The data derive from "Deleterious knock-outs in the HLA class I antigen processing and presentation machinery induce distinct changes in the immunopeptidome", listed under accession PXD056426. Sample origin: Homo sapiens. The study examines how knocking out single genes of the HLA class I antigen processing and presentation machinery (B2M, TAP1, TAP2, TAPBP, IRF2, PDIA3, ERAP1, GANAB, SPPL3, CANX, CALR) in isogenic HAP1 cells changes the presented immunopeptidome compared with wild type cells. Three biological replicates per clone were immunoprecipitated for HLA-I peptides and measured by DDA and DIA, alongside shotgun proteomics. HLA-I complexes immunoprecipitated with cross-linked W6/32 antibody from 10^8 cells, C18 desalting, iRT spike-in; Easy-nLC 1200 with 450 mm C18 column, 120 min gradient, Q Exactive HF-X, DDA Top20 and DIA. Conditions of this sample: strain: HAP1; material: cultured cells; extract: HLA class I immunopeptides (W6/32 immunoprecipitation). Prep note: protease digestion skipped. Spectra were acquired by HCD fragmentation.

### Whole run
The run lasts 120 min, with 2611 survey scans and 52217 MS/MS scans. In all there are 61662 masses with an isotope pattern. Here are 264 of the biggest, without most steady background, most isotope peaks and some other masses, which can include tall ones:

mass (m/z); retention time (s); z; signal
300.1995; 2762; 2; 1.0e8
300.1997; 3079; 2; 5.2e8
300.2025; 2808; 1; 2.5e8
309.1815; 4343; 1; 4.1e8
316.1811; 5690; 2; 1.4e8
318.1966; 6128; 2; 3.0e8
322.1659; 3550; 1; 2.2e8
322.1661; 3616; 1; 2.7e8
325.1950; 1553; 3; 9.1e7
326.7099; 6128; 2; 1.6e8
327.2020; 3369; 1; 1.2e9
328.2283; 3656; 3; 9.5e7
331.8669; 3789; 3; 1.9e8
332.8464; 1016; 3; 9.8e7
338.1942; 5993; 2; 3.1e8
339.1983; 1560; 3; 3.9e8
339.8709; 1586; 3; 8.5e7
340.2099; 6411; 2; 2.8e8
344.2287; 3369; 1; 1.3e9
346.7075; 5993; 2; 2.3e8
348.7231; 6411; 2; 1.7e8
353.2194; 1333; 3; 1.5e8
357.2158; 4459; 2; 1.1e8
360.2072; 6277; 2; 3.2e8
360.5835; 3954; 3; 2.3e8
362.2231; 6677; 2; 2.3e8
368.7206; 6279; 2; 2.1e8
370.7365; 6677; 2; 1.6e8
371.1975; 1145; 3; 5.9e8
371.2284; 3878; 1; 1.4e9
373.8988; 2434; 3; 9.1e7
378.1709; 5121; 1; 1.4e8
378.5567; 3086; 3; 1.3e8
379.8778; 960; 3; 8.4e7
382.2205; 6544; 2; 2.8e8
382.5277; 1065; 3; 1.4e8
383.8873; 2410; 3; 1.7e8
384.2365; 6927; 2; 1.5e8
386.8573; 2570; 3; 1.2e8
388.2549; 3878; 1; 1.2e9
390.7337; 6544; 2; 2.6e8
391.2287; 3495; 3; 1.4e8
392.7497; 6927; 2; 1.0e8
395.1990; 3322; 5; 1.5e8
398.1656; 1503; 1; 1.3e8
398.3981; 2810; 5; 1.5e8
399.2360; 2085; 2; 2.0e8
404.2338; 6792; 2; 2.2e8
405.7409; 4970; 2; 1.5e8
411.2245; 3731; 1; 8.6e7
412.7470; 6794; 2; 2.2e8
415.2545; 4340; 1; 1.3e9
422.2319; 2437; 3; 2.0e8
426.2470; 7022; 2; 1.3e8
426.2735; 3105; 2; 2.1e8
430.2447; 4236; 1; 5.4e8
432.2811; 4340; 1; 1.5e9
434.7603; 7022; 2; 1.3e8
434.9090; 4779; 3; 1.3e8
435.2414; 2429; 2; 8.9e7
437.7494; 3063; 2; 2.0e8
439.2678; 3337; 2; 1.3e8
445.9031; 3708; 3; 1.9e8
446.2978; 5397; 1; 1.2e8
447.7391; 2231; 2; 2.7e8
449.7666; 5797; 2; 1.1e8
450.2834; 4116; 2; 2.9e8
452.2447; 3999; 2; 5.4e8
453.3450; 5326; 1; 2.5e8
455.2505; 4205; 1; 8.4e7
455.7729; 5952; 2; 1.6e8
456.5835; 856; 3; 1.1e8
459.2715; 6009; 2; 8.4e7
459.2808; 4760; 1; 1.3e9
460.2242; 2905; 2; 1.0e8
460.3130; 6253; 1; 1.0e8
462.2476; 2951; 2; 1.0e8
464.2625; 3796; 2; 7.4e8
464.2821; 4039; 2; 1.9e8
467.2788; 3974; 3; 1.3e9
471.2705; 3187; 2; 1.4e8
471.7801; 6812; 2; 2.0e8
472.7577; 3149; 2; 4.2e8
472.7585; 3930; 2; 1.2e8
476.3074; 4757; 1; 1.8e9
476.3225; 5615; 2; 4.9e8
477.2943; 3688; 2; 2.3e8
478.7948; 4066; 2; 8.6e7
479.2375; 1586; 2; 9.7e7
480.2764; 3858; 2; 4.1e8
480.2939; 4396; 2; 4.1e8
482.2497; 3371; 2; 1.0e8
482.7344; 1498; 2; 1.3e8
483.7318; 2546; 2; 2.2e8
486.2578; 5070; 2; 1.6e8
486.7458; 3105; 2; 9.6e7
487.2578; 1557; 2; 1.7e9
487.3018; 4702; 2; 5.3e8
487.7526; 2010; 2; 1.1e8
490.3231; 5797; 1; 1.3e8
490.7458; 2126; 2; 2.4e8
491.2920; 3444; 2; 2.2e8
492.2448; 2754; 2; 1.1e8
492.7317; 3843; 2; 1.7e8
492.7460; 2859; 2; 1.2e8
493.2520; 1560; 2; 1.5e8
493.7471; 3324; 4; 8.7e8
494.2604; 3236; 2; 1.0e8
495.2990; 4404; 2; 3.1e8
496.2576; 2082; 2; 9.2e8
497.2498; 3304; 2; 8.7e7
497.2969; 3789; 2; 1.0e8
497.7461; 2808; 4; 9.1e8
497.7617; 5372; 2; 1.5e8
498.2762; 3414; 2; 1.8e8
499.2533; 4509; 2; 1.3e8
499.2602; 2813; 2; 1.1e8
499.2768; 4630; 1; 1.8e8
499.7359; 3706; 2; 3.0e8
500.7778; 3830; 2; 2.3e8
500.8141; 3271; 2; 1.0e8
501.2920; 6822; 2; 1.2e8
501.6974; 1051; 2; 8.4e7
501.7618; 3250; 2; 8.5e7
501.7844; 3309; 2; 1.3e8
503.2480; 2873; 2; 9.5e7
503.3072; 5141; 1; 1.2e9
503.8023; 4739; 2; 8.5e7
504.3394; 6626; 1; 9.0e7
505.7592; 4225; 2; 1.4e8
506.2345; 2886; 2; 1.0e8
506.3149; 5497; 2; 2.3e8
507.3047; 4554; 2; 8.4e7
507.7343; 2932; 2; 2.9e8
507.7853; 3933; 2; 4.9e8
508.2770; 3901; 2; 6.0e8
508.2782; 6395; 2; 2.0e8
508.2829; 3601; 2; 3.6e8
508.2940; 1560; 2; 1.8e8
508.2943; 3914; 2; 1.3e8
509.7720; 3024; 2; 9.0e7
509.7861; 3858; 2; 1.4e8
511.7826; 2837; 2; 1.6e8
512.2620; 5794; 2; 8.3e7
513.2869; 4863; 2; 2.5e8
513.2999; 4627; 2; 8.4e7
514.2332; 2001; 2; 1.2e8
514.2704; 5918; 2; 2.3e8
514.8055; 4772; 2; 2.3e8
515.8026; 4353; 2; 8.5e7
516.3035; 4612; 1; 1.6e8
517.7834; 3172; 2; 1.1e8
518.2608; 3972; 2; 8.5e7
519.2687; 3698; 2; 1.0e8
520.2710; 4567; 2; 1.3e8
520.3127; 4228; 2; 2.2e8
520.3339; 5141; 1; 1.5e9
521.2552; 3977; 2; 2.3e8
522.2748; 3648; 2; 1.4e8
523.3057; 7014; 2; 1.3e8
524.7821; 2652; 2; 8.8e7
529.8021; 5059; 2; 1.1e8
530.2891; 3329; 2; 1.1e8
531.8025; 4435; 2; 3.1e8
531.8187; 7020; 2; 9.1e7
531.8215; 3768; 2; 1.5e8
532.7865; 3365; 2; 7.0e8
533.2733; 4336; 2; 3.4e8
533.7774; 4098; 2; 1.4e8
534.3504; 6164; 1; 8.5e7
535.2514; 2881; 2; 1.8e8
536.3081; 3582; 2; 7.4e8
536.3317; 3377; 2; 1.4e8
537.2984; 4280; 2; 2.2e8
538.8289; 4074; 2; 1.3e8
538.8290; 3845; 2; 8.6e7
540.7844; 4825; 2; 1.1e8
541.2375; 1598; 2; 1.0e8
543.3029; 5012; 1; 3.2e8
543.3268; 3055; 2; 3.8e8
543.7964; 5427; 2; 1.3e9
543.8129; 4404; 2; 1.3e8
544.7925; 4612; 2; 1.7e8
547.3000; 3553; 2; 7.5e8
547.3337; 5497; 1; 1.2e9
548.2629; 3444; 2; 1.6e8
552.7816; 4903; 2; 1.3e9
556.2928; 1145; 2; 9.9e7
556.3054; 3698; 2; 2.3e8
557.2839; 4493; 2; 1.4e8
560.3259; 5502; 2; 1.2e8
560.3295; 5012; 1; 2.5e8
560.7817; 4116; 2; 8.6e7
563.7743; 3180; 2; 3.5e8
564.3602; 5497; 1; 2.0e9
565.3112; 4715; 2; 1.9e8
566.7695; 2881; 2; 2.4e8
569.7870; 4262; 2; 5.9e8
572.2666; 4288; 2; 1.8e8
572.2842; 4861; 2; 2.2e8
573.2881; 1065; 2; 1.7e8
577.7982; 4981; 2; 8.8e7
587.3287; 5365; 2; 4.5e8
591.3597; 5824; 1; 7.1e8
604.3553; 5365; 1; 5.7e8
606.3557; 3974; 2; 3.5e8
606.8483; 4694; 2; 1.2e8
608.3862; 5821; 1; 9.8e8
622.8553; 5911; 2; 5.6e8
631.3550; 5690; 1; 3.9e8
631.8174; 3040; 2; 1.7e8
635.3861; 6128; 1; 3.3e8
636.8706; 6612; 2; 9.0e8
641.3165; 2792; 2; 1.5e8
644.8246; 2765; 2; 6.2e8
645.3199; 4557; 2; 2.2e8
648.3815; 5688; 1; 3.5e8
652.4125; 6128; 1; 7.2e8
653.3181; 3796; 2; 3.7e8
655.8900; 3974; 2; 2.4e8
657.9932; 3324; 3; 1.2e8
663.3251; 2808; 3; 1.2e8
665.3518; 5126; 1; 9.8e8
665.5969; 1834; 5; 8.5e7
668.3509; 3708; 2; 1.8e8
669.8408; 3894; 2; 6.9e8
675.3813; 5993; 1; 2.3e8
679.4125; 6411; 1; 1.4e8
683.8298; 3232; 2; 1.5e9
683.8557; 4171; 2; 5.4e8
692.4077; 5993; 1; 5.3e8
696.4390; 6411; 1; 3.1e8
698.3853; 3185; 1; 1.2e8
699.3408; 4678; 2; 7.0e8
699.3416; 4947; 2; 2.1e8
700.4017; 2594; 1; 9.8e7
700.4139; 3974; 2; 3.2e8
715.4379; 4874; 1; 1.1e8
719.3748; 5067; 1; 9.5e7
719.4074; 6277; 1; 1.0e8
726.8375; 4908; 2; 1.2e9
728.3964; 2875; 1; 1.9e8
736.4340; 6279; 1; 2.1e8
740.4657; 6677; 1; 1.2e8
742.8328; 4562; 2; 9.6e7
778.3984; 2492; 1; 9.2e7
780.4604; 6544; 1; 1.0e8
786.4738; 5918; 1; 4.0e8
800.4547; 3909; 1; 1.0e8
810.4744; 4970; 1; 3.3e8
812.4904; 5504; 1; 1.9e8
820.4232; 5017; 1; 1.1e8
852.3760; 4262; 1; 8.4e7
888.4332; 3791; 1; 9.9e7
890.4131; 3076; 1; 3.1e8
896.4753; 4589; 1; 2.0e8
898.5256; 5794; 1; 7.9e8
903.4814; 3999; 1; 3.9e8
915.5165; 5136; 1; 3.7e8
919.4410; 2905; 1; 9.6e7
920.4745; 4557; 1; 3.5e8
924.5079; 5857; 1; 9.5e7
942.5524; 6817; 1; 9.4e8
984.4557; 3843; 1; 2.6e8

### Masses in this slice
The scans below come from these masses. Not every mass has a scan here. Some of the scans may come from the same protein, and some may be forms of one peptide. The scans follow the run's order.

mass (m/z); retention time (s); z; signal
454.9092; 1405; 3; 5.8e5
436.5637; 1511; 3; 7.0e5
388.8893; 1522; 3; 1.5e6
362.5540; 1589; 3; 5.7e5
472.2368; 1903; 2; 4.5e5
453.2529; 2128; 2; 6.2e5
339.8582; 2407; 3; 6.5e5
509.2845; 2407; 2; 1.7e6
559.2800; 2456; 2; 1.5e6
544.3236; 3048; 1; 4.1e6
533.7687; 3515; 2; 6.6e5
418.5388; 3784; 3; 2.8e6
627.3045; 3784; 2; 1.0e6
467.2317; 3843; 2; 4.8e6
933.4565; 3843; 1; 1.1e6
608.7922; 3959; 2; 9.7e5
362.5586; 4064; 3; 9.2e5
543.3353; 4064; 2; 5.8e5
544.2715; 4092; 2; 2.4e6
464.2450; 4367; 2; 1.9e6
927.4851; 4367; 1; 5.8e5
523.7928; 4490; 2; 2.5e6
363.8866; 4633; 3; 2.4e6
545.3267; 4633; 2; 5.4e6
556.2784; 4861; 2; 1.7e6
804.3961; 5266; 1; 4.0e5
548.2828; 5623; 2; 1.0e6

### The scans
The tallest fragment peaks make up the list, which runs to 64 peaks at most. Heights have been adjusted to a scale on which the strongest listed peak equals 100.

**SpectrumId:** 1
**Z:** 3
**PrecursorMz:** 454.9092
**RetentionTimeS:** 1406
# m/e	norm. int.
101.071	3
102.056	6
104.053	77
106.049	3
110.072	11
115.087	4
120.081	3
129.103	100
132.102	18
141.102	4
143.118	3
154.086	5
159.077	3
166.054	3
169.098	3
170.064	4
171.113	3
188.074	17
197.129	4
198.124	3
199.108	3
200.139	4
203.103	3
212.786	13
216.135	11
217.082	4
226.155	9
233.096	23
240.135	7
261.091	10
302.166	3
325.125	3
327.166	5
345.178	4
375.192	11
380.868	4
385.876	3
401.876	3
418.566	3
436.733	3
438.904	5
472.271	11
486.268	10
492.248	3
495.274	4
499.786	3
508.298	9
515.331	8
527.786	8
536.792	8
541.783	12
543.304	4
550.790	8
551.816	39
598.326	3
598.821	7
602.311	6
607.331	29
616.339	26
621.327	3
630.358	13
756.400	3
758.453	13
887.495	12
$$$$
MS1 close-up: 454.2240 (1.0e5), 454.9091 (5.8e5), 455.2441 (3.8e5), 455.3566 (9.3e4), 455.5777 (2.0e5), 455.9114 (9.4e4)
Marked peaks:
- 104.053: M immonium
- 551.816: y9++
- 607.331: y10-H2O++
- 616.339: y10++
- 233.096: a2
- 132.102: y1
- 758.453: y6
- 630.358: y5
- 887.495: y7
- 216.135: internal SK
- 261.091: b2
- 508.298: y8++
- 515.331: y4
- 102.056: E immonium
- 327.166: internal ESK-H2O
- 543.304: y9-NH3++
- 345.178: internal ESK
- 217.082: internal ES
- 499.786: y8-NH3++
- 198.124: internal SK-H2O
- 101.071: Q immonium
Putative peptide: MESKEKDRQVL
Assignment confidence: 0.99

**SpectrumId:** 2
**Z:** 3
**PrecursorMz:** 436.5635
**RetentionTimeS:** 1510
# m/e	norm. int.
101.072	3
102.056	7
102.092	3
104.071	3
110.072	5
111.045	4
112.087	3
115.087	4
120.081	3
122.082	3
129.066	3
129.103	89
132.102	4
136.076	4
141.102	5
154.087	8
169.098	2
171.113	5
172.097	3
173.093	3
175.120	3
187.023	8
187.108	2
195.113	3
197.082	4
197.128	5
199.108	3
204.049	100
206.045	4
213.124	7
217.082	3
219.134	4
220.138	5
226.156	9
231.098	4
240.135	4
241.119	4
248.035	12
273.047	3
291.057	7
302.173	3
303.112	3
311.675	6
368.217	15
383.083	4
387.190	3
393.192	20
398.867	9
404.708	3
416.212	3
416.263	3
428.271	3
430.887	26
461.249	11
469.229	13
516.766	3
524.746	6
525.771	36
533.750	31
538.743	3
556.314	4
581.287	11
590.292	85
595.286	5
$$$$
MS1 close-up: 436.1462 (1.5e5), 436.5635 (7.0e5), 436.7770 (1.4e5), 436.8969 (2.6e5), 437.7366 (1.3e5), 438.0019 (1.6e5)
Marked peaks:
- 590.292: y9++
- 525.771: y8++
- 430.887: precursor-NH3+++
- 368.217: y5++
- 581.287: y9-H2O++
- 461.249: y7++
- 102.056: E immonium
- 240.135: b2-H2O
- 136.076: Y immonium
- 132.102: y1
- 241.119: b2-NH3
- 387.190: b3
- 112.087: R-NH3 immonium
- 416.263: y3
- 516.766: y8-H2O++
- 101.072: Q immonium
Putative peptide: KEEADRYQRL
Assignment confidence: 0.99

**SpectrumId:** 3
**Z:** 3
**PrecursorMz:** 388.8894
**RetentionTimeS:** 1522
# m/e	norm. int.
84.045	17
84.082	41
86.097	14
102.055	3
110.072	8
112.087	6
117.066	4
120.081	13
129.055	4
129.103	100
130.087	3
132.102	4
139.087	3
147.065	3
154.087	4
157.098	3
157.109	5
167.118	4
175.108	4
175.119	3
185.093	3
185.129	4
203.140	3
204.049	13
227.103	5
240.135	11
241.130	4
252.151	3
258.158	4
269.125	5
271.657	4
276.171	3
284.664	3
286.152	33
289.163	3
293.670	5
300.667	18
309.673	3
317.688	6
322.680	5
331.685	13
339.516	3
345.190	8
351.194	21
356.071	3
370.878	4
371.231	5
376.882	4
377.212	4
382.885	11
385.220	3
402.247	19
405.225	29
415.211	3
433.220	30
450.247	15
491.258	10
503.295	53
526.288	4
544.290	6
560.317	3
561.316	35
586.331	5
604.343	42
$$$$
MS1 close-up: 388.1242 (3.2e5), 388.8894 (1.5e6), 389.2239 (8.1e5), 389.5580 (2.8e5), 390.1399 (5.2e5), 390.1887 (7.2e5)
Marked peaks:
- 503.295: y4
- 604.343: y5
- 84.082: K-NH3 immonium
- 561.316: b4
- 286.152: b2
- 433.220: b3
- 405.225: a3
- 402.247: y3
- 84.045: E-H2O immonium
- 86.097: L/I immonium
- 331.685: b5++
- 120.081: F immonium
- 382.885: precursor-H2O+++
- 112.087: R-NH3 immonium
- 544.290: b4-NH3
- 293.670: y5-H2O++
- 269.125: b2-NH3
- 322.680: b5-H2O++
- 586.331: y5-H2O
- 258.158: a2
- 132.102: y1
- 276.171: internal FK
- 102.055: E immonium
- 385.220: y3-NH3
- 415.211: b3-H2O
- 252.151: y4++
Putative peptide: REFKTTNRL
Assignment confidence: 0.99

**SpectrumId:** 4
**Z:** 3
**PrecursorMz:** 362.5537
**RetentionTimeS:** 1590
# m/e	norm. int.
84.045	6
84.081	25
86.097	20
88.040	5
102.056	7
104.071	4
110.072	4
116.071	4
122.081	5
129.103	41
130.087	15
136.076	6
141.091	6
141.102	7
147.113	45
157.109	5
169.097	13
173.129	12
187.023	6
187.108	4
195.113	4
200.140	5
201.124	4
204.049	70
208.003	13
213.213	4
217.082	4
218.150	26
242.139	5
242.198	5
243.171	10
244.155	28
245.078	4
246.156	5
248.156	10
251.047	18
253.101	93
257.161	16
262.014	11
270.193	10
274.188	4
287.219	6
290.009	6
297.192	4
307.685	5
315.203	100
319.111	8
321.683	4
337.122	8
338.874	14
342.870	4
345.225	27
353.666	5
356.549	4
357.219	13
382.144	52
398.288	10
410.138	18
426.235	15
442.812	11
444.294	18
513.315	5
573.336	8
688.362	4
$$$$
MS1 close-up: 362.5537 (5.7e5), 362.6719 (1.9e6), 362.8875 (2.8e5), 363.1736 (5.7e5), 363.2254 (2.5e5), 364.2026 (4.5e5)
Marked peaks:
- 345.225: y3
- 84.081: K-NH3 immonium
- 86.097: L/I immonium
- 444.294: y4
- 257.161: b4++
- 270.193: b2
- 248.156: b4-H2O++
- 398.288: b3
- 573.336: y5
- 102.056: E immonium
- 84.045: E-H2O immonium
- 513.315: b4
- 246.156: y2
- 242.198: a2
- 88.040: D immonium
- 321.683: b5++
- 356.549: precursor-H2O+++
- 688.362: y6
Putative peptide: RLKDEVVRA
Assignment confidence: 0.99

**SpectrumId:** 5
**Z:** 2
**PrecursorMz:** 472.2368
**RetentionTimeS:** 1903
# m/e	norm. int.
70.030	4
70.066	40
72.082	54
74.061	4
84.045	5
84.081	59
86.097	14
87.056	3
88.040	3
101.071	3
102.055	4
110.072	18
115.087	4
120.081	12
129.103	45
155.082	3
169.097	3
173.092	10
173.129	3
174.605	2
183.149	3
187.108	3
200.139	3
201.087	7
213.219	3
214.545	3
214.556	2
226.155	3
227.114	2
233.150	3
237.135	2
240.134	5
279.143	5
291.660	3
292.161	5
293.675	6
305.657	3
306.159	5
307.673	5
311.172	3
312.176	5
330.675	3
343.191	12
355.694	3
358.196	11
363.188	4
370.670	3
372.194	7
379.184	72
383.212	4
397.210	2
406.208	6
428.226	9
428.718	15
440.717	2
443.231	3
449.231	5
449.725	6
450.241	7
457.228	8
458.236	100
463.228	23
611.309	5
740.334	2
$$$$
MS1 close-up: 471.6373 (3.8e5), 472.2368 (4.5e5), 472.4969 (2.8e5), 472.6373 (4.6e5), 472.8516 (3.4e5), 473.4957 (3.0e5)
Marked peaks: none
Putative peptide: no peptide assigned

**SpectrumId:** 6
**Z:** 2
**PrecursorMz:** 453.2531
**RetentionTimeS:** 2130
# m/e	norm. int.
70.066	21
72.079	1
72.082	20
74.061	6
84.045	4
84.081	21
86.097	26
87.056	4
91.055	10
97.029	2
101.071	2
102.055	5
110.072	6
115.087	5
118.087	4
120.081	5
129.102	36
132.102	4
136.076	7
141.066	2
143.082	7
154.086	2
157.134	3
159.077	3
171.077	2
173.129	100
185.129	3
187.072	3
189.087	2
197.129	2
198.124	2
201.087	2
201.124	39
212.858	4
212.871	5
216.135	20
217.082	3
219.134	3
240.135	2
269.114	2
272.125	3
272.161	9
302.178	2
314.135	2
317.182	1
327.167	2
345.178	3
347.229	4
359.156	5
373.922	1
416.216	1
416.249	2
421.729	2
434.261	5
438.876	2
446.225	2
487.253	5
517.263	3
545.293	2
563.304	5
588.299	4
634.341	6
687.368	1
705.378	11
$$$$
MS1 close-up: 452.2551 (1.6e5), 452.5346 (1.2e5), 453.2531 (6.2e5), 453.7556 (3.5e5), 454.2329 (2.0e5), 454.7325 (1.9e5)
Marked peaks:
- 173.129: a2
- 201.124: b2
- 86.097: L/I immonium
- 84.081: K-NH3 immonium
- 216.135: internal SK
- 72.082: V immonium
- 705.378: y7
- 272.161: b3
- 143.082: internal AA
- 74.061: T immonium
- 634.341: y6
- 434.261: y4
- 115.087: internal AA-CO
- 102.055: E immonium
- 563.304: y5
- 359.156: internal AAES
- 84.045: E-H2O immonium
- 118.087: y1
- 347.229: y3
- 185.129: internal LA
- 157.134: internal LA-CO
- 219.134: y2
- 345.178: internal ESK
- 272.125: internal AAE
- 217.082: internal ES
- 198.124: internal SK-H2O
- 201.087: internal AE
- 327.167: internal ESK-H2O
- 416.249: y4-H2O
- 189.087: internal ES-CO
- 446.225: internal ESKT
- 545.293: y5-H2O
- 687.368: b7
- 317.182: internal SKT
- 416.216: internal AESK
Putative peptide: SLAAESKTV
Assignment confidence: 0.99

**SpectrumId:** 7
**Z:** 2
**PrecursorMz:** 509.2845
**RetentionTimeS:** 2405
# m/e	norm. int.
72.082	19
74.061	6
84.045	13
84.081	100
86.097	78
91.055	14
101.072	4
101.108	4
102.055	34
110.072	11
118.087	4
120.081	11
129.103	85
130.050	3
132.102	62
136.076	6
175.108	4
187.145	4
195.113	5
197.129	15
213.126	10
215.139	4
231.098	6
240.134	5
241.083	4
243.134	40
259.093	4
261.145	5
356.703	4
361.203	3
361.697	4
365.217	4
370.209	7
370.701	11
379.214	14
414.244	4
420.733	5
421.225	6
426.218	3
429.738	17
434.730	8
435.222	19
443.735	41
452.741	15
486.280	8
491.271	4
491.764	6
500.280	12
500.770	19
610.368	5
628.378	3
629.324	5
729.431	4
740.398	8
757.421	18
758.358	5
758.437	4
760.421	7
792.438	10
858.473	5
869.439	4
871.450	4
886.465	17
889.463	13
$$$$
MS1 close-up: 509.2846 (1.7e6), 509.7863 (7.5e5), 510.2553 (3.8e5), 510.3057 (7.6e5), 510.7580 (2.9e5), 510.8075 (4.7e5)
Marked peaks:
- 84.081: K-NH3 immonium
- 86.097: L/I immonium
- 132.102: y1
- 443.735: b7++
- 243.134: y2-H2O
- 102.055: E immonium
- 435.222: b7-NH3++
- 500.770: precursor-NH3++
- 757.421: b6
- 886.465: b7
- 197.129: internal LT-H2O
- 379.214: b6++
- 84.045: E-H2O immonium
- 889.463: y7
- 500.280: precursor-H2O++
- 370.701: b6-NH3++
- 740.398: b6-NH3
- 434.730: b7-H2O++
- 370.209: b6-H2O++
- 760.421: y6
- 231.098: internal TE
- 74.061: T immonium
- 240.134: b2-H2O
- 261.145: y2
- 610.368: b5-H2O
- 858.473: a7
- 729.431: a6
- 869.439: b7-NH3
- 187.145: internal LT-CO
- 101.108: a1
- 241.083: internal EE-H2O
- 414.244: b3
- 871.450: y7-H2O
- 215.139: internal LT
- 259.093: internal EE
- 628.378: b5
Putative peptide: KERLTEEL
Assignment confidence: 0.99

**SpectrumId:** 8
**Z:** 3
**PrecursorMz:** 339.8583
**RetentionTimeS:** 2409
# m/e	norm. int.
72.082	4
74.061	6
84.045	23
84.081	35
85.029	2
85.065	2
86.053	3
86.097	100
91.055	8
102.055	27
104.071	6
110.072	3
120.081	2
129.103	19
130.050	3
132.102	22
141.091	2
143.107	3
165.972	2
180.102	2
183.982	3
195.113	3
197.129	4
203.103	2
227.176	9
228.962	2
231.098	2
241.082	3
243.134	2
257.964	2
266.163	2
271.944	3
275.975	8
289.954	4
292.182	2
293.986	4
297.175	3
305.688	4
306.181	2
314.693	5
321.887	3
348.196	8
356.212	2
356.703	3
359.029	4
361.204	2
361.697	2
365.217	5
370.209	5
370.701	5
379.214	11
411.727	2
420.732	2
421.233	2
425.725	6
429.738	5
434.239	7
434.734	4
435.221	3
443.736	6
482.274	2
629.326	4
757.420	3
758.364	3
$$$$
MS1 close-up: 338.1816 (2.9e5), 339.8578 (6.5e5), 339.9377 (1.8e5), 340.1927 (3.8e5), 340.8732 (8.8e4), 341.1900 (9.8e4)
The same neutral mass as scan 7, at another charge and at about the same time. The peaks in common include that scan's b6, b6++, b7++ and y1.
Marked peaks:
- 86.097: L/I immonium
- 84.081: K-NH3 immonium
- 102.055: E immonium
- 84.045: E-H2O immonium
- 132.102: y1
- 379.214: b6++
- 443.736: b7++
- 74.061: T immonium
- 370.209: b6-H2O++
- 370.701: b6-NH3++
- 314.693: b5++
- 305.688: b5-H2O++
- 434.734: b7-H2O++
- 435.221: b7-NH3++
- 757.420: b6
- 306.181: b5-NH3++
- 243.134: y2-H2O
Putative peptide: KERLTEEL
Assignment confidence: 0.90

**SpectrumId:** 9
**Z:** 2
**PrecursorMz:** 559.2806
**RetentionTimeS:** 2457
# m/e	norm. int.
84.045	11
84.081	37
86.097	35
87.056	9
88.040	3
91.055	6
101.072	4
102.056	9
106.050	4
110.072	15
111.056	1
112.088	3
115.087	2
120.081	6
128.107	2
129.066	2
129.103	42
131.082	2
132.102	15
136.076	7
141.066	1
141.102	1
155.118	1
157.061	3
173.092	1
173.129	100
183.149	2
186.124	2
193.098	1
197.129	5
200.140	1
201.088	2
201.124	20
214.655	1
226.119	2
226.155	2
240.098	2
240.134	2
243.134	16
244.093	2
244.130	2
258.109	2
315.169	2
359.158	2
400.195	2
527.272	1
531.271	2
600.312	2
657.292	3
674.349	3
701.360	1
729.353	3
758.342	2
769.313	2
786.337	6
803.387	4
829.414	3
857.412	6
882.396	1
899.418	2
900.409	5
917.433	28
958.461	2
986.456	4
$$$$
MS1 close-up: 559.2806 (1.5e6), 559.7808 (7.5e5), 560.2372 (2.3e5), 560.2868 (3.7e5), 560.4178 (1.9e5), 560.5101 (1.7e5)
Marked peaks:
- 173.129: a2
- 86.097: L/I immonium
- 917.433: y7
- 201.124: b2
- 243.134: y2-H2O
- 132.102: y1
- 84.045: E-H2O immonium
- 102.056: E immonium
- 87.056: N immonium
- 857.412: b7
- 900.409: y7-NH3
- 101.072: Q immonium
- 986.456: b8
- 803.387: y6
- 674.349: y5
- 829.414: a7
- 112.088: R-NH3 immonium
- 729.353: b6
- 899.418: y7-H2O
- 600.312: b5
- 240.098: internal EQ-H2O
- 244.093: internal NE
- 958.461: a8
- 258.109: internal EQ
- 400.195: internal NER
- 315.169: b3
- 701.360: a6
Putative peptide: SLNEREQEL
Assignment confidence: 0.99

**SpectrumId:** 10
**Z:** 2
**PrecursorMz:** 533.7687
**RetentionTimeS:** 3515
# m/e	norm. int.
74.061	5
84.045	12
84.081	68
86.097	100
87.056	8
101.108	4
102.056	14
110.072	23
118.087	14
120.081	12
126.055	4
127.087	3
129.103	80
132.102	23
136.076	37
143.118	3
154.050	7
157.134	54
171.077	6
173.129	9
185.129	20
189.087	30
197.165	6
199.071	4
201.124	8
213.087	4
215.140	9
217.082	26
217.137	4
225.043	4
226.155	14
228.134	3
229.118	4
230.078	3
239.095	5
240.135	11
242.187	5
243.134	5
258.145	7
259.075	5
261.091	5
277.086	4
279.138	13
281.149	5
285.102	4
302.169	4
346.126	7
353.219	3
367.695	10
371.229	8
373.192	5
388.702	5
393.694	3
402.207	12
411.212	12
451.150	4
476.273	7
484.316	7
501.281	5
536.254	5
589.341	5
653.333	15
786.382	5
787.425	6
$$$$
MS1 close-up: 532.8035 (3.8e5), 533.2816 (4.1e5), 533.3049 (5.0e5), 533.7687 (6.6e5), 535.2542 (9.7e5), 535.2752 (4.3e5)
Marked peaks:
- 86.097: L/I immonium
- 84.081: K-NH3 immonium
- 157.134: a2
- 136.076: Y immonium
- 185.129: b2
- 653.333: y5
- 118.087: y1
- 87.056: N immonium
- 281.149: y2
- 373.192: internal PKM(ox)
- 536.254: internal PKM(ox)Y
- 786.382: b7
- 101.108: K immonium
- 393.694: b7++
Putative peptide: ALNDPKM(ox)YV
Assignment confidence: 0.98

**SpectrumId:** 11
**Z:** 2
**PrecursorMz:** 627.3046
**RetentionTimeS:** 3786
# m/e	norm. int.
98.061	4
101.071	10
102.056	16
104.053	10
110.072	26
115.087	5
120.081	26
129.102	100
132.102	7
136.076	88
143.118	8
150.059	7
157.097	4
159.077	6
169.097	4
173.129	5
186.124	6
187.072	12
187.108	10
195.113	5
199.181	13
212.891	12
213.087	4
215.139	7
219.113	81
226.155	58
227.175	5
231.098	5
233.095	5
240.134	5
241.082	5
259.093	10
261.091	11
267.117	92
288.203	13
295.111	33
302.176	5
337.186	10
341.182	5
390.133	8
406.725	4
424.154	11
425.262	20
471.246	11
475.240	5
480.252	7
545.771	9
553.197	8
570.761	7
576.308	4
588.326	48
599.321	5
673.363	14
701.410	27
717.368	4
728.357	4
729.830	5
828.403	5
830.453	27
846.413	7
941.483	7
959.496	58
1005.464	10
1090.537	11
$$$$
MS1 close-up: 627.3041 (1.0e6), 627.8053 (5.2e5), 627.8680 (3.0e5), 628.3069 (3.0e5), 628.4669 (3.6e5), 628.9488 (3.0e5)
Marked peaks:
- 267.117: a2
- 136.076: Y immonium
- 959.496: y7
- 588.326: y4
- 295.111: b2
- 830.453: y6
- 701.410: y5
- 110.072: H immonium
- 425.262: y3
- 102.056: E immonium
- 288.203: y2
- 424.154: b3
- 471.246: y7-H2O++
- 261.091: internal ME
- 1090.537: y8
- 259.093: internal EE
- 104.053: M immonium
- 545.771: y8++
- 390.133: internal MEE
- 553.197: b4
- 132.102: y1
- 480.252: y7++
- 941.483: y7-H2O
- 241.082: internal EE-H2O
- 231.098: internal EE-CO
- 233.095: internal ME-CO
- 406.725: y6-H2O++
Putative peptide: YMEEIYHRI
Assignment confidence: 0.99

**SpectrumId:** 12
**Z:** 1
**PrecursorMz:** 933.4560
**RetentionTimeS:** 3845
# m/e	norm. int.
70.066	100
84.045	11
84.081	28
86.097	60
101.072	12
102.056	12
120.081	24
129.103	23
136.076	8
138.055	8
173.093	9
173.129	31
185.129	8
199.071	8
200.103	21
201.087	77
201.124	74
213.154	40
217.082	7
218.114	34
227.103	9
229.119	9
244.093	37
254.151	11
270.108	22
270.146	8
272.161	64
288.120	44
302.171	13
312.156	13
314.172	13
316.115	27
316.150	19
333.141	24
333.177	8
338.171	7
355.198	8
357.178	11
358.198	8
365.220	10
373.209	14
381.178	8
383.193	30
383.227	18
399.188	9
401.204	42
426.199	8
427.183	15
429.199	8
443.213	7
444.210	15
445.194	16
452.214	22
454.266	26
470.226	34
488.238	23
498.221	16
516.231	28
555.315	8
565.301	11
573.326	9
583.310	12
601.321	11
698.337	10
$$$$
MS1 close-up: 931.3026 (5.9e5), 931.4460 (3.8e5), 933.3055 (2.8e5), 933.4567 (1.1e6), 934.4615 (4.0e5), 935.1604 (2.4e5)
Marked peaks:
- 201.124: b2
- 272.161: b3
- 86.097: L/I immonium
- 288.120: internal AES
- 401.204: b4
- 218.114: y2
- 470.226: b5-H2O
- 173.129: a2
- 383.193: b4-H2O
- 516.231: y5-NH3
- 333.141: y3
- 488.238: b5
- 270.108: internal AES-H2O
- 200.103: y2-H2O
- 316.150: internal SLD
- 445.194: internal ESLD
- 444.210: internal SLDQ
- 373.209: a4
- 314.172: internal LAE
- 583.310: b6-H2O
- 101.072: Q immonium
- 102.056: E immonium
- 601.321: b6
- 357.178: internal LDQ
- 84.045: E-H2O immonium
- 698.337: b7-H2O
- 573.326: a6
- 429.199: y4-NH3
Putative peptide: SLAESLDQA
Assignment confidence: 0.99

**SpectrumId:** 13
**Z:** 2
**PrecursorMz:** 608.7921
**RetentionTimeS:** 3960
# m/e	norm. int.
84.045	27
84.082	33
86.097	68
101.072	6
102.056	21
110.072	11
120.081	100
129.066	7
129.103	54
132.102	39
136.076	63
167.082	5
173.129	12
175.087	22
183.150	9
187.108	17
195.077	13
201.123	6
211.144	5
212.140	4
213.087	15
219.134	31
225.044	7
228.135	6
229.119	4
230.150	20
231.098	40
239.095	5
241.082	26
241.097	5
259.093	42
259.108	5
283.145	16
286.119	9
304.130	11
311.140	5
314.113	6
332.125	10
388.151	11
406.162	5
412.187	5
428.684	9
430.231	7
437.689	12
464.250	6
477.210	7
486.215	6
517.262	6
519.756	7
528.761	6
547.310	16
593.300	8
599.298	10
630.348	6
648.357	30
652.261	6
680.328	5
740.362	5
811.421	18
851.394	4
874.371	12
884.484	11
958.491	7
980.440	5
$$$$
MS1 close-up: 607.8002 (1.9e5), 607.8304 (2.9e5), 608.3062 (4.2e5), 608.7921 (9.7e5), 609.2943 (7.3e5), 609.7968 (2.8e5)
Marked peaks:
- 120.081: F immonium
- 86.097: L/I immonium
- 136.076: Y immonium
- 259.093: b2
- 231.098: a2
- 132.102: y1
- 84.082: K-NH3 immonium
- 219.134: y2
- 648.357: y6
- 84.045: E-H2O immonium
- 241.082: b2-H2O
- 102.056: a1
- 230.150: internal TK
- 811.421: y7
- 283.145: internal FY-CO
- 547.310: y5
- 388.151: b3-H2O
- 430.231: internal TKAE
- 958.491: y8
- 464.250: internal YTKA
- 201.123: y2-H2O
- 630.348: y6-H2O
- 652.261: b5-H2O
- 412.187: internal FYT
- 406.162: b3
- 980.440: b8-H2O
- 311.140: internal FY
- 212.140: internal TK-H2O
- 851.394: b7-H2O
Putative peptide: EEFYTKAESL
Assignment confidence: 0.99

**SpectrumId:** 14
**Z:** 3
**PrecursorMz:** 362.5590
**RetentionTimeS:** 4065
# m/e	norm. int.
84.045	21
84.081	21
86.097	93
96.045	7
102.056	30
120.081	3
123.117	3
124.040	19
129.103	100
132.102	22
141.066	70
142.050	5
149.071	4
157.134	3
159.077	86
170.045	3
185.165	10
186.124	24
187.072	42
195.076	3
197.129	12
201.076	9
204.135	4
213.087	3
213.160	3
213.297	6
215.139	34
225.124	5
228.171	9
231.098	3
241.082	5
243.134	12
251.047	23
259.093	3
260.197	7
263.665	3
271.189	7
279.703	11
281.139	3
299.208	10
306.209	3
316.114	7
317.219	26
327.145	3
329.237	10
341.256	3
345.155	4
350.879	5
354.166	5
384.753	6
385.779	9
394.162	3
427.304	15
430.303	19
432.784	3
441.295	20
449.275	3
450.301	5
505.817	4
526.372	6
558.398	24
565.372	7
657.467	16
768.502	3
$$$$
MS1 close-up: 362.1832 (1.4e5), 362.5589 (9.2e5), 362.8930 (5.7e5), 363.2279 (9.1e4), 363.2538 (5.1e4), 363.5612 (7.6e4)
Marked peaks:
- 86.097: L/I immonium
- 159.077: a2
- 187.072: b2
- 215.139: internal EL-CO
- 102.056: E immonium
- 317.219: y3
- 186.124: internal GK
- 558.398: y5
- 132.102: y1
- 84.081: K-NH3 immonium
- 84.045: E-H2O immonium
- 441.295: y8-H2O++
- 430.303: y4
- 657.467: y6
- 427.304: internal KIGK
- 243.134: internal EL
- 279.703: y5++
- 185.165: internal LV-CO
- 329.237: y6++
- 299.208: y3-H2O
- 228.171: internal VK
- 385.779: y7++
- 260.197: y2
- 271.189: y5-NH3++
- 316.114: b3
- 241.082: internal EE-H2O
- 225.124: internal EL-H2O
- 450.301: y8++
- 505.817: y9-H2O++
- 341.256: internal LVK
- 213.160: internal LV
- 231.098: internal EE-CO
- 259.093: internal EE
Putative peptide: GEELVKIGKL
Assignment confidence: 0.99

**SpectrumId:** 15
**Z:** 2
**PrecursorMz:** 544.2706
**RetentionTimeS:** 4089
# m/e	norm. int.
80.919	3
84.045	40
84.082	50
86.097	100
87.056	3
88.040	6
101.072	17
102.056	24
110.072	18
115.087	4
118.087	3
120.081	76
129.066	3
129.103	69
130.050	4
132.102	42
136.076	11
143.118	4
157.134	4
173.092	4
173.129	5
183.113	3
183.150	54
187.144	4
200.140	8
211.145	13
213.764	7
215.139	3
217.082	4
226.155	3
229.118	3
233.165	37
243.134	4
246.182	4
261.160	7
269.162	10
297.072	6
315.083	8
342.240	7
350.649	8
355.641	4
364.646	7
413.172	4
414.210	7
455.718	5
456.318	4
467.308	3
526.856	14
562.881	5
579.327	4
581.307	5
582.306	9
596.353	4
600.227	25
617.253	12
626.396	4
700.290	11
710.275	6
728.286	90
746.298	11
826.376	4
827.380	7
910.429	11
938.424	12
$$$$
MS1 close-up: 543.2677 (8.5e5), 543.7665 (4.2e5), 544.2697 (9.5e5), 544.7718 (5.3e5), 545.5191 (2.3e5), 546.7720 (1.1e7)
Marked peaks: none
Putative peptide: unassigned

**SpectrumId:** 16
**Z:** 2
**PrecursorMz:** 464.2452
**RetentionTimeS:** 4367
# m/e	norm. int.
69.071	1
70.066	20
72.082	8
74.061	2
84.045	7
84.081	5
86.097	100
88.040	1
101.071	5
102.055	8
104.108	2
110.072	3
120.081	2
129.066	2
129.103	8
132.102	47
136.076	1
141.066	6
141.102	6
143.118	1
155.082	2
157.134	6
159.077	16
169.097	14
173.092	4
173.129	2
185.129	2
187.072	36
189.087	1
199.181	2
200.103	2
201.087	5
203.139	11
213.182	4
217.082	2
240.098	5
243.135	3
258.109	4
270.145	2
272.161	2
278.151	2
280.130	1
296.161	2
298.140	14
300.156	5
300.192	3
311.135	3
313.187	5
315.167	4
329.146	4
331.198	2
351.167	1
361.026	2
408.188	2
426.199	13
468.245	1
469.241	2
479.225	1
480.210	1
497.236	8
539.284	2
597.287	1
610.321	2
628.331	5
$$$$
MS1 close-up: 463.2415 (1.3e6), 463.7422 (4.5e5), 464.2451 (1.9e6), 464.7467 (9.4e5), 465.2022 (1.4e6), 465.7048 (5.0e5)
Marked peaks:
- 86.097: L/I immonium
- 132.102: y1
- 187.072: b2
- 70.066: P immonium
- 159.077: a2
- 298.140: internal PAE
- 169.097: internal PA
- 426.199: internal PAEQ
- 203.139: y2
- 102.055: E immonium
- 497.236: internal PAEQA
- 84.045: E-H2O immonium
- 141.102: internal PA-CO
- 628.331: y6
- 101.071: Q immonium
- 201.087: internal AE
- 300.156: b3
- 240.098: internal EQ-H2O
- 313.187: y3-H2O
- 258.109: internal EQ
- 173.092: internal AE-CO
- 329.146: internal AEQ
- 311.135: internal AEQ-H2O
- 243.135: internal EL
- 200.103: internal QA
- 272.161: a3
- 331.198: y3
- 610.321: y6-H2O
- 185.129: y2-H2O
- 597.287: b6
- 468.245: b5
- 280.130: internal PAE-H2O
Putative peptide: GELPAEQAI
Assignment confidence: 0.98

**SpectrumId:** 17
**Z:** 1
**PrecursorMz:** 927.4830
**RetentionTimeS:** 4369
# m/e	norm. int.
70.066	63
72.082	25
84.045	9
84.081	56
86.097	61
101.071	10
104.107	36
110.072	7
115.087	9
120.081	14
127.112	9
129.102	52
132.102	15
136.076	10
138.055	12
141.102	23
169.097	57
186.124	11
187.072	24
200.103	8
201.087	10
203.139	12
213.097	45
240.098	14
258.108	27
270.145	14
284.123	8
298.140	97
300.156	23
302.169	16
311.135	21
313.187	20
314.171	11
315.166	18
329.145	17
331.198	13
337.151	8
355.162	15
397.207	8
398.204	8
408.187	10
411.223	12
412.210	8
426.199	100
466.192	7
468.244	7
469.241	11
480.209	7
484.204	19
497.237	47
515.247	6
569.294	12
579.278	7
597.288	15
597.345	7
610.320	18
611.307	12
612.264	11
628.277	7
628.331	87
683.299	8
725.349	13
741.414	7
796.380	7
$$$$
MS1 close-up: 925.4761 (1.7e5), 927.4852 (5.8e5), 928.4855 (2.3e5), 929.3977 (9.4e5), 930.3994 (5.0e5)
The same neutral mass as scan 16, in a different charge state and at about the same time. The peaks in common include scan 16's b2, b3, b5, b6, y1, y2, y3 and y6.
Marked peaks:
- 426.199: internal PAEQ
- 298.140: internal PAE
- 628.331: y6
- 70.066: P immonium
- 86.097: L/I immonium
- 497.237: internal PAEQA
- 187.072: b2
- 300.156: b3
- 311.135: internal AEQ-H2O
- 313.187: y3-H2O
- 610.320: y6-H2O
- 329.145: internal AEQ
- 132.102: y1
- 597.288: b6
- 725.349: b7
- 331.198: y3
- 411.223: internal ELPA
- 203.139: y2
- 569.294: a6
- 611.307: y6-NH3
- 101.071: Q immonium
- 84.045: E-H2O immonium
- 397.207: b4
- 579.278: b6-H2O
- 741.414: y7
- 468.244: b5
- 796.380: b8
Putative peptide: GELPAEQAI
Assignment confidence: 0.99

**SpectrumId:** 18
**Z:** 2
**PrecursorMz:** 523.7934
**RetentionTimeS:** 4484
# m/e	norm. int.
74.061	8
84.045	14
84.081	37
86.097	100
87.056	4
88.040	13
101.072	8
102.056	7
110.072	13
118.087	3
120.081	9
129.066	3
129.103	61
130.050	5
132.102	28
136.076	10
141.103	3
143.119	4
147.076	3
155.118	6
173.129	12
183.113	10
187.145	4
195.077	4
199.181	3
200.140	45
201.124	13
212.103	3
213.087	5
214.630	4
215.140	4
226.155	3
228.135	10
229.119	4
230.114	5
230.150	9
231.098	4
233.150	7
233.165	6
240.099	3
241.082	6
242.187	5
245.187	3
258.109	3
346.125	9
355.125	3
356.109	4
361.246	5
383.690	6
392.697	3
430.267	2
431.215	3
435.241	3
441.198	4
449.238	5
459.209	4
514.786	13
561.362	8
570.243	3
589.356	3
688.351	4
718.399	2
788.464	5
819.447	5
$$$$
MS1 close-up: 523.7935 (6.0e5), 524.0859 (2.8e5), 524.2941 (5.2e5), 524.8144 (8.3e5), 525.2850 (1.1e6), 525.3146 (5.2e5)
Marked peaks:
- 86.097: L/I immonium
- 200.140: a2
- 84.081: K-NH3 immonium
- 132.102: y1
- 84.045: E-H2O immonium
- 514.786: precursor-H2O++
- 88.040: D immonium
- 228.135: b2
- 346.125: internal TED
- 74.061: T immonium
- 233.150: y2
- 102.056: E immonium
- 361.246: y3
- 819.447: y7
- 449.238: b8-H2O++
- 215.140: y2-H2O
- 459.209: internal LTED
- 441.198: b4-NH3
- 87.056: a1
- 589.356: y5
- 718.399: y6
Putative peptide: NLTEDLKTI
Assignment confidence: 0.90

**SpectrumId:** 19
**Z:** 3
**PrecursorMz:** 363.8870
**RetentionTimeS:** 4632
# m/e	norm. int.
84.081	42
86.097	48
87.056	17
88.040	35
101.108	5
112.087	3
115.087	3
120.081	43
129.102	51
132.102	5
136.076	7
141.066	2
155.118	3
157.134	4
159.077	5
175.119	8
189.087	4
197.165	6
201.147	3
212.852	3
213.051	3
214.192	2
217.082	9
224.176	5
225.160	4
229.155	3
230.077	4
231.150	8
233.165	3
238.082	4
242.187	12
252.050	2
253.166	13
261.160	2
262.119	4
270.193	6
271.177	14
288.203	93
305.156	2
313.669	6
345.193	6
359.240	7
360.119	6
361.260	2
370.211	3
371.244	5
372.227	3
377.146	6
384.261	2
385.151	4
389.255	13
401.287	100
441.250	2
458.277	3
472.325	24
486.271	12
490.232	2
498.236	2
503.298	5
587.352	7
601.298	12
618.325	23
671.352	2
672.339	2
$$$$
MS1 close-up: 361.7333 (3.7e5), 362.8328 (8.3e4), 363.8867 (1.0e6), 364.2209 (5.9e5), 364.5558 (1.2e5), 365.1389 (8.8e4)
Marked peaks:
- 401.287: y3
- 288.203: y2
- 86.097: L/I immonium
- 120.081: F immonium
- 84.081: K-NH3 immonium
- 88.040: D immonium
- 472.325: y4
- 618.325: b5
- 87.056: N immonium
- 271.177: y2-NH3
- 389.255: b3
- 601.298: b5-NH3
- 242.187: b2
- 486.271: b4-NH3
- 587.352: y5
- 270.193: y2-H2O
- 377.146: internal FND
- 101.108: a1
- 224.176: b2-H2O
- 503.298: b4
- 371.244: b3-H2O
- 132.102: y1
- 262.119: internal FN
- 230.077: internal ND
- 225.160: b2-NH3
- 372.227: b3-NH3
- 201.147: y3++
- 233.165: internal LF-CO
- 112.087: R-NH3 immonium
- 384.261: y3-NH3
- 361.260: a3
- 672.339: b6-NH3
- 490.232: internal LFND
- 261.160: internal LF
- 214.192: a2
- 671.352: b6-H2O
Putative peptide: KLFNDAIRL
Assignment confidence: 0.99

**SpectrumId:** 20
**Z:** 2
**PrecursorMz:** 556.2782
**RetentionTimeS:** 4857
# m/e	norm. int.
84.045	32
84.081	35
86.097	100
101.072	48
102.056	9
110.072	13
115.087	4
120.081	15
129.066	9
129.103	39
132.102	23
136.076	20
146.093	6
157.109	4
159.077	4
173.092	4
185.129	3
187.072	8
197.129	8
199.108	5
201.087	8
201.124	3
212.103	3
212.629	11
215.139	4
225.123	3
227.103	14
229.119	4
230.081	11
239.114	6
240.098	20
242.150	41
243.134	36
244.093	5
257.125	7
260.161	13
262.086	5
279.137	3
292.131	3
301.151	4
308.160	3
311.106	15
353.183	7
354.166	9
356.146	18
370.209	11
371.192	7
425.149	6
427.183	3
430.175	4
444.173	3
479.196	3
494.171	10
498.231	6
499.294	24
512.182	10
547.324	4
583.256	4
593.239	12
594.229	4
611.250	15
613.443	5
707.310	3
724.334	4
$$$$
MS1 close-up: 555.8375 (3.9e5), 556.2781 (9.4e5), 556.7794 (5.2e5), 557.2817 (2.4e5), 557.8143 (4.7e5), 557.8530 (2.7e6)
Marked peaks:
- 86.097: L/I immonium
- 101.072: Q immonium
- 242.150: y2-H2O
- 243.134: y2-NH3
- 84.045: Q-NH3 immonium
- 132.102: y1
- 136.076: Y immonium
- 311.106: b2
- 611.250: b5
- 260.161: y2
- 593.239: b5-H2O
- 370.209: y3-H2O
- 494.171: b4-H2O
- 512.182: b4
- 371.192: y3-NH3
- 425.149: b3
- 594.229: b5-NH3
- 301.151: internal NSV
- 583.256: a5
- 724.334: b6
- 707.310: b6-NH3
Putative peptide: YM(ox)NSVIQQL
Assignment confidence: 0.99

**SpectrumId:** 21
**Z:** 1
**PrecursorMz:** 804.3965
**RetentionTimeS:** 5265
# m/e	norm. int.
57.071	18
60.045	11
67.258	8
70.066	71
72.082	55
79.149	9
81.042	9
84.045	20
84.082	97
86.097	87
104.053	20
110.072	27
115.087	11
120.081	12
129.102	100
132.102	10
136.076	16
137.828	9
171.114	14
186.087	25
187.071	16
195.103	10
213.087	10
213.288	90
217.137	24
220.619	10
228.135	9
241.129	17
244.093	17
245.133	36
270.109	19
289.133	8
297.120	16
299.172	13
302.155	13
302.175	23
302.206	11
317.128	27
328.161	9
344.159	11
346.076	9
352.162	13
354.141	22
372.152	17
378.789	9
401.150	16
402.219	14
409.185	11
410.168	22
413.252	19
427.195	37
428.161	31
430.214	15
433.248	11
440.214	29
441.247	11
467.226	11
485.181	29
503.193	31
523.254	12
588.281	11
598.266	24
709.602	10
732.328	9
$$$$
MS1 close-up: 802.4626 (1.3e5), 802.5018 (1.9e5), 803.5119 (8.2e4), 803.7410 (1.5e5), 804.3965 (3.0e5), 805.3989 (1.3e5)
Marked peaks:
- 86.097: L/I immonium
- 503.193: b6
- 485.181: b6-H2O
- 317.128: internal GGAM
- 186.087: internal GGA
- 598.266: b7-H2O
- 354.141: b5-H2O
- 104.053: M immonium
- 84.045: E-H2O immonium
- 244.093: b3
- 372.152: b5
- 187.071: b2
- 171.114: y2-H2O
- 302.155: internal MLG
- 433.248: y4
- 302.206: y3
- 344.159: a5
- 132.102: y1
Putative peptide: GEGGAMLGL
Assignment confidence: 0.98

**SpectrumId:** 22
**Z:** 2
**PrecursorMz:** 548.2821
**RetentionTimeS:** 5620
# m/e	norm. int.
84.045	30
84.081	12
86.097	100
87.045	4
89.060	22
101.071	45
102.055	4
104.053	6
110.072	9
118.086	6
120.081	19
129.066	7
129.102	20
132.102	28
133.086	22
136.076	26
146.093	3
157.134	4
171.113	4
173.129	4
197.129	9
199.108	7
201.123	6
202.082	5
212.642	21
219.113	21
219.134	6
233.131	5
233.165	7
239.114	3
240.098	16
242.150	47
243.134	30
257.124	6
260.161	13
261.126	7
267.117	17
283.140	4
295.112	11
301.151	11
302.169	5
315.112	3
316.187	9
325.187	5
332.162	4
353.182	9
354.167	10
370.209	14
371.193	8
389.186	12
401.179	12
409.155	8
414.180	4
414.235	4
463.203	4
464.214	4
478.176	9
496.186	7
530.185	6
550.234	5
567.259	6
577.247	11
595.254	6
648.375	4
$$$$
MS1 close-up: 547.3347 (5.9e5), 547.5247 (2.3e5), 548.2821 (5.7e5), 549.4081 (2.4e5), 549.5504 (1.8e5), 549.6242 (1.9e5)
Compared with scan 20, the neutral mass is about 15.99 Da lighter. Recurring here: scan 20's y1 and y2. Shifted by that mass: scan 20's b2 to 295.112, b3 to 409.155, b4 to 496.186, b5 to 595.254.
Marked peaks:
- 86.097: L/I immonium
- 242.150: y2-H2O
- 101.071: Q immonium
- 84.045: Q-NH3 immonium
- 243.134: y2-NH3
- 132.102: y1
- 136.076: Y immonium
- 267.117: a2
- 370.209: y3-H2O
- 260.161: y2
- 301.151: internal NSV
- 577.247: b5-H2O
- 295.112: b2
- 478.176: b4-H2O
- 409.155: b3
- 371.193: y3-NH3
- 496.186: b4
- 104.053: M immonium
- 595.254: b5
- 567.259: a5
- 283.140: internal NSV-H2O
- 414.235: internal NSVI
Putative peptide: YMNSVIQQL
Assignment confidence: 0.99

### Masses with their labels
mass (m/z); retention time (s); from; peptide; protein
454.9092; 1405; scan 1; MESKEKDRQVL; FDFT1
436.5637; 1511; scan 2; KEEADRYQRL; SMC1A
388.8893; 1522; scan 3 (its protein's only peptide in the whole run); REFKTTNRL; SMARCA5 (rests on one peptide)
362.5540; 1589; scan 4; RLKDEVVRA; SMC1A
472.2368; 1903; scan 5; not assigned; -
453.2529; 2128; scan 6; SLAAESKTV; KIF11
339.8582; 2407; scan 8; KERLTEEL; SMC1A
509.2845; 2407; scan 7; KERLTEEL; SMC1A
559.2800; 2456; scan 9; SLNEREQEL; KIF11
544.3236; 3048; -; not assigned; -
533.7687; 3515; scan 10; ALNDPKM(ox)YV; CUL1
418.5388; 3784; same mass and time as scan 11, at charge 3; YMEEIYHRI; FDFT1
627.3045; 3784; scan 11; YMEEIYHRI; FDFT1
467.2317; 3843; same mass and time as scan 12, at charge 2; SLAESLDQA; DIS3
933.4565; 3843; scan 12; SLAESLDQA; DIS3
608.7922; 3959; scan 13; EEFYTKAESL; SMC1A
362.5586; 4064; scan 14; GEELVKIGKL; KIF11
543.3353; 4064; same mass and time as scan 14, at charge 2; GEELVKIGKL; KIF11
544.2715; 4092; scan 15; not assigned; -
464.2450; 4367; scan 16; GELPAEQAI; USP9X (or a close relative)
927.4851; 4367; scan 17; GELPAEQAI; USP9X (or a close relative)
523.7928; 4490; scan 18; NLTEDLKTI; KIF11
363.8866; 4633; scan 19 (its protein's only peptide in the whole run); KLFNDAIRL; RABL2A (or a close relative) (rests on one peptide)
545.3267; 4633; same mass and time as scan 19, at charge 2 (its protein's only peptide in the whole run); KLFNDAIRL; RABL2A (or a close relative) (rests on one peptide)
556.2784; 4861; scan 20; YM(ox)NSVIQQL; USP9X (or a close relative)
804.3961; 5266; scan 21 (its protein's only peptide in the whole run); GEGGAMLGL; PSMD4 (rests on one peptide)
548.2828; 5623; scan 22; YMNSVIQQL; USP9X (or a close relative)

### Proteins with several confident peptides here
- Scans 1 and 11: 2 peptides of Squalene synthase (FDFT1, P37268). These scans cover residues 112-122 and 341-349 of its 417 residues.
- Scans 2, 4, 7, 8 and 13: 4 peptides of Structural maintenance of chromosomes protein 1A (SMC1A, Q14683). These scans cover residues 203-219, 678-685 and 1191-1200 of its 1233 residues.
- Scans 6, 9, 14 and 18: 4 peptides of Kinesin-like protein KIF11 (KIF11, P52732). These scans cover residues 252-261, 612-620, 706-714 and 836-844 of its 1056 residues.
- Scans 16, 17, 20 and 22: 2 peptides of Ubiquitin carboxyl-terminal hydrolase 9X (USP9X, Q93008). These scans cover residues 1481-1489 and 1567-1575 of its 2554 residues. Each could also come from a close relative.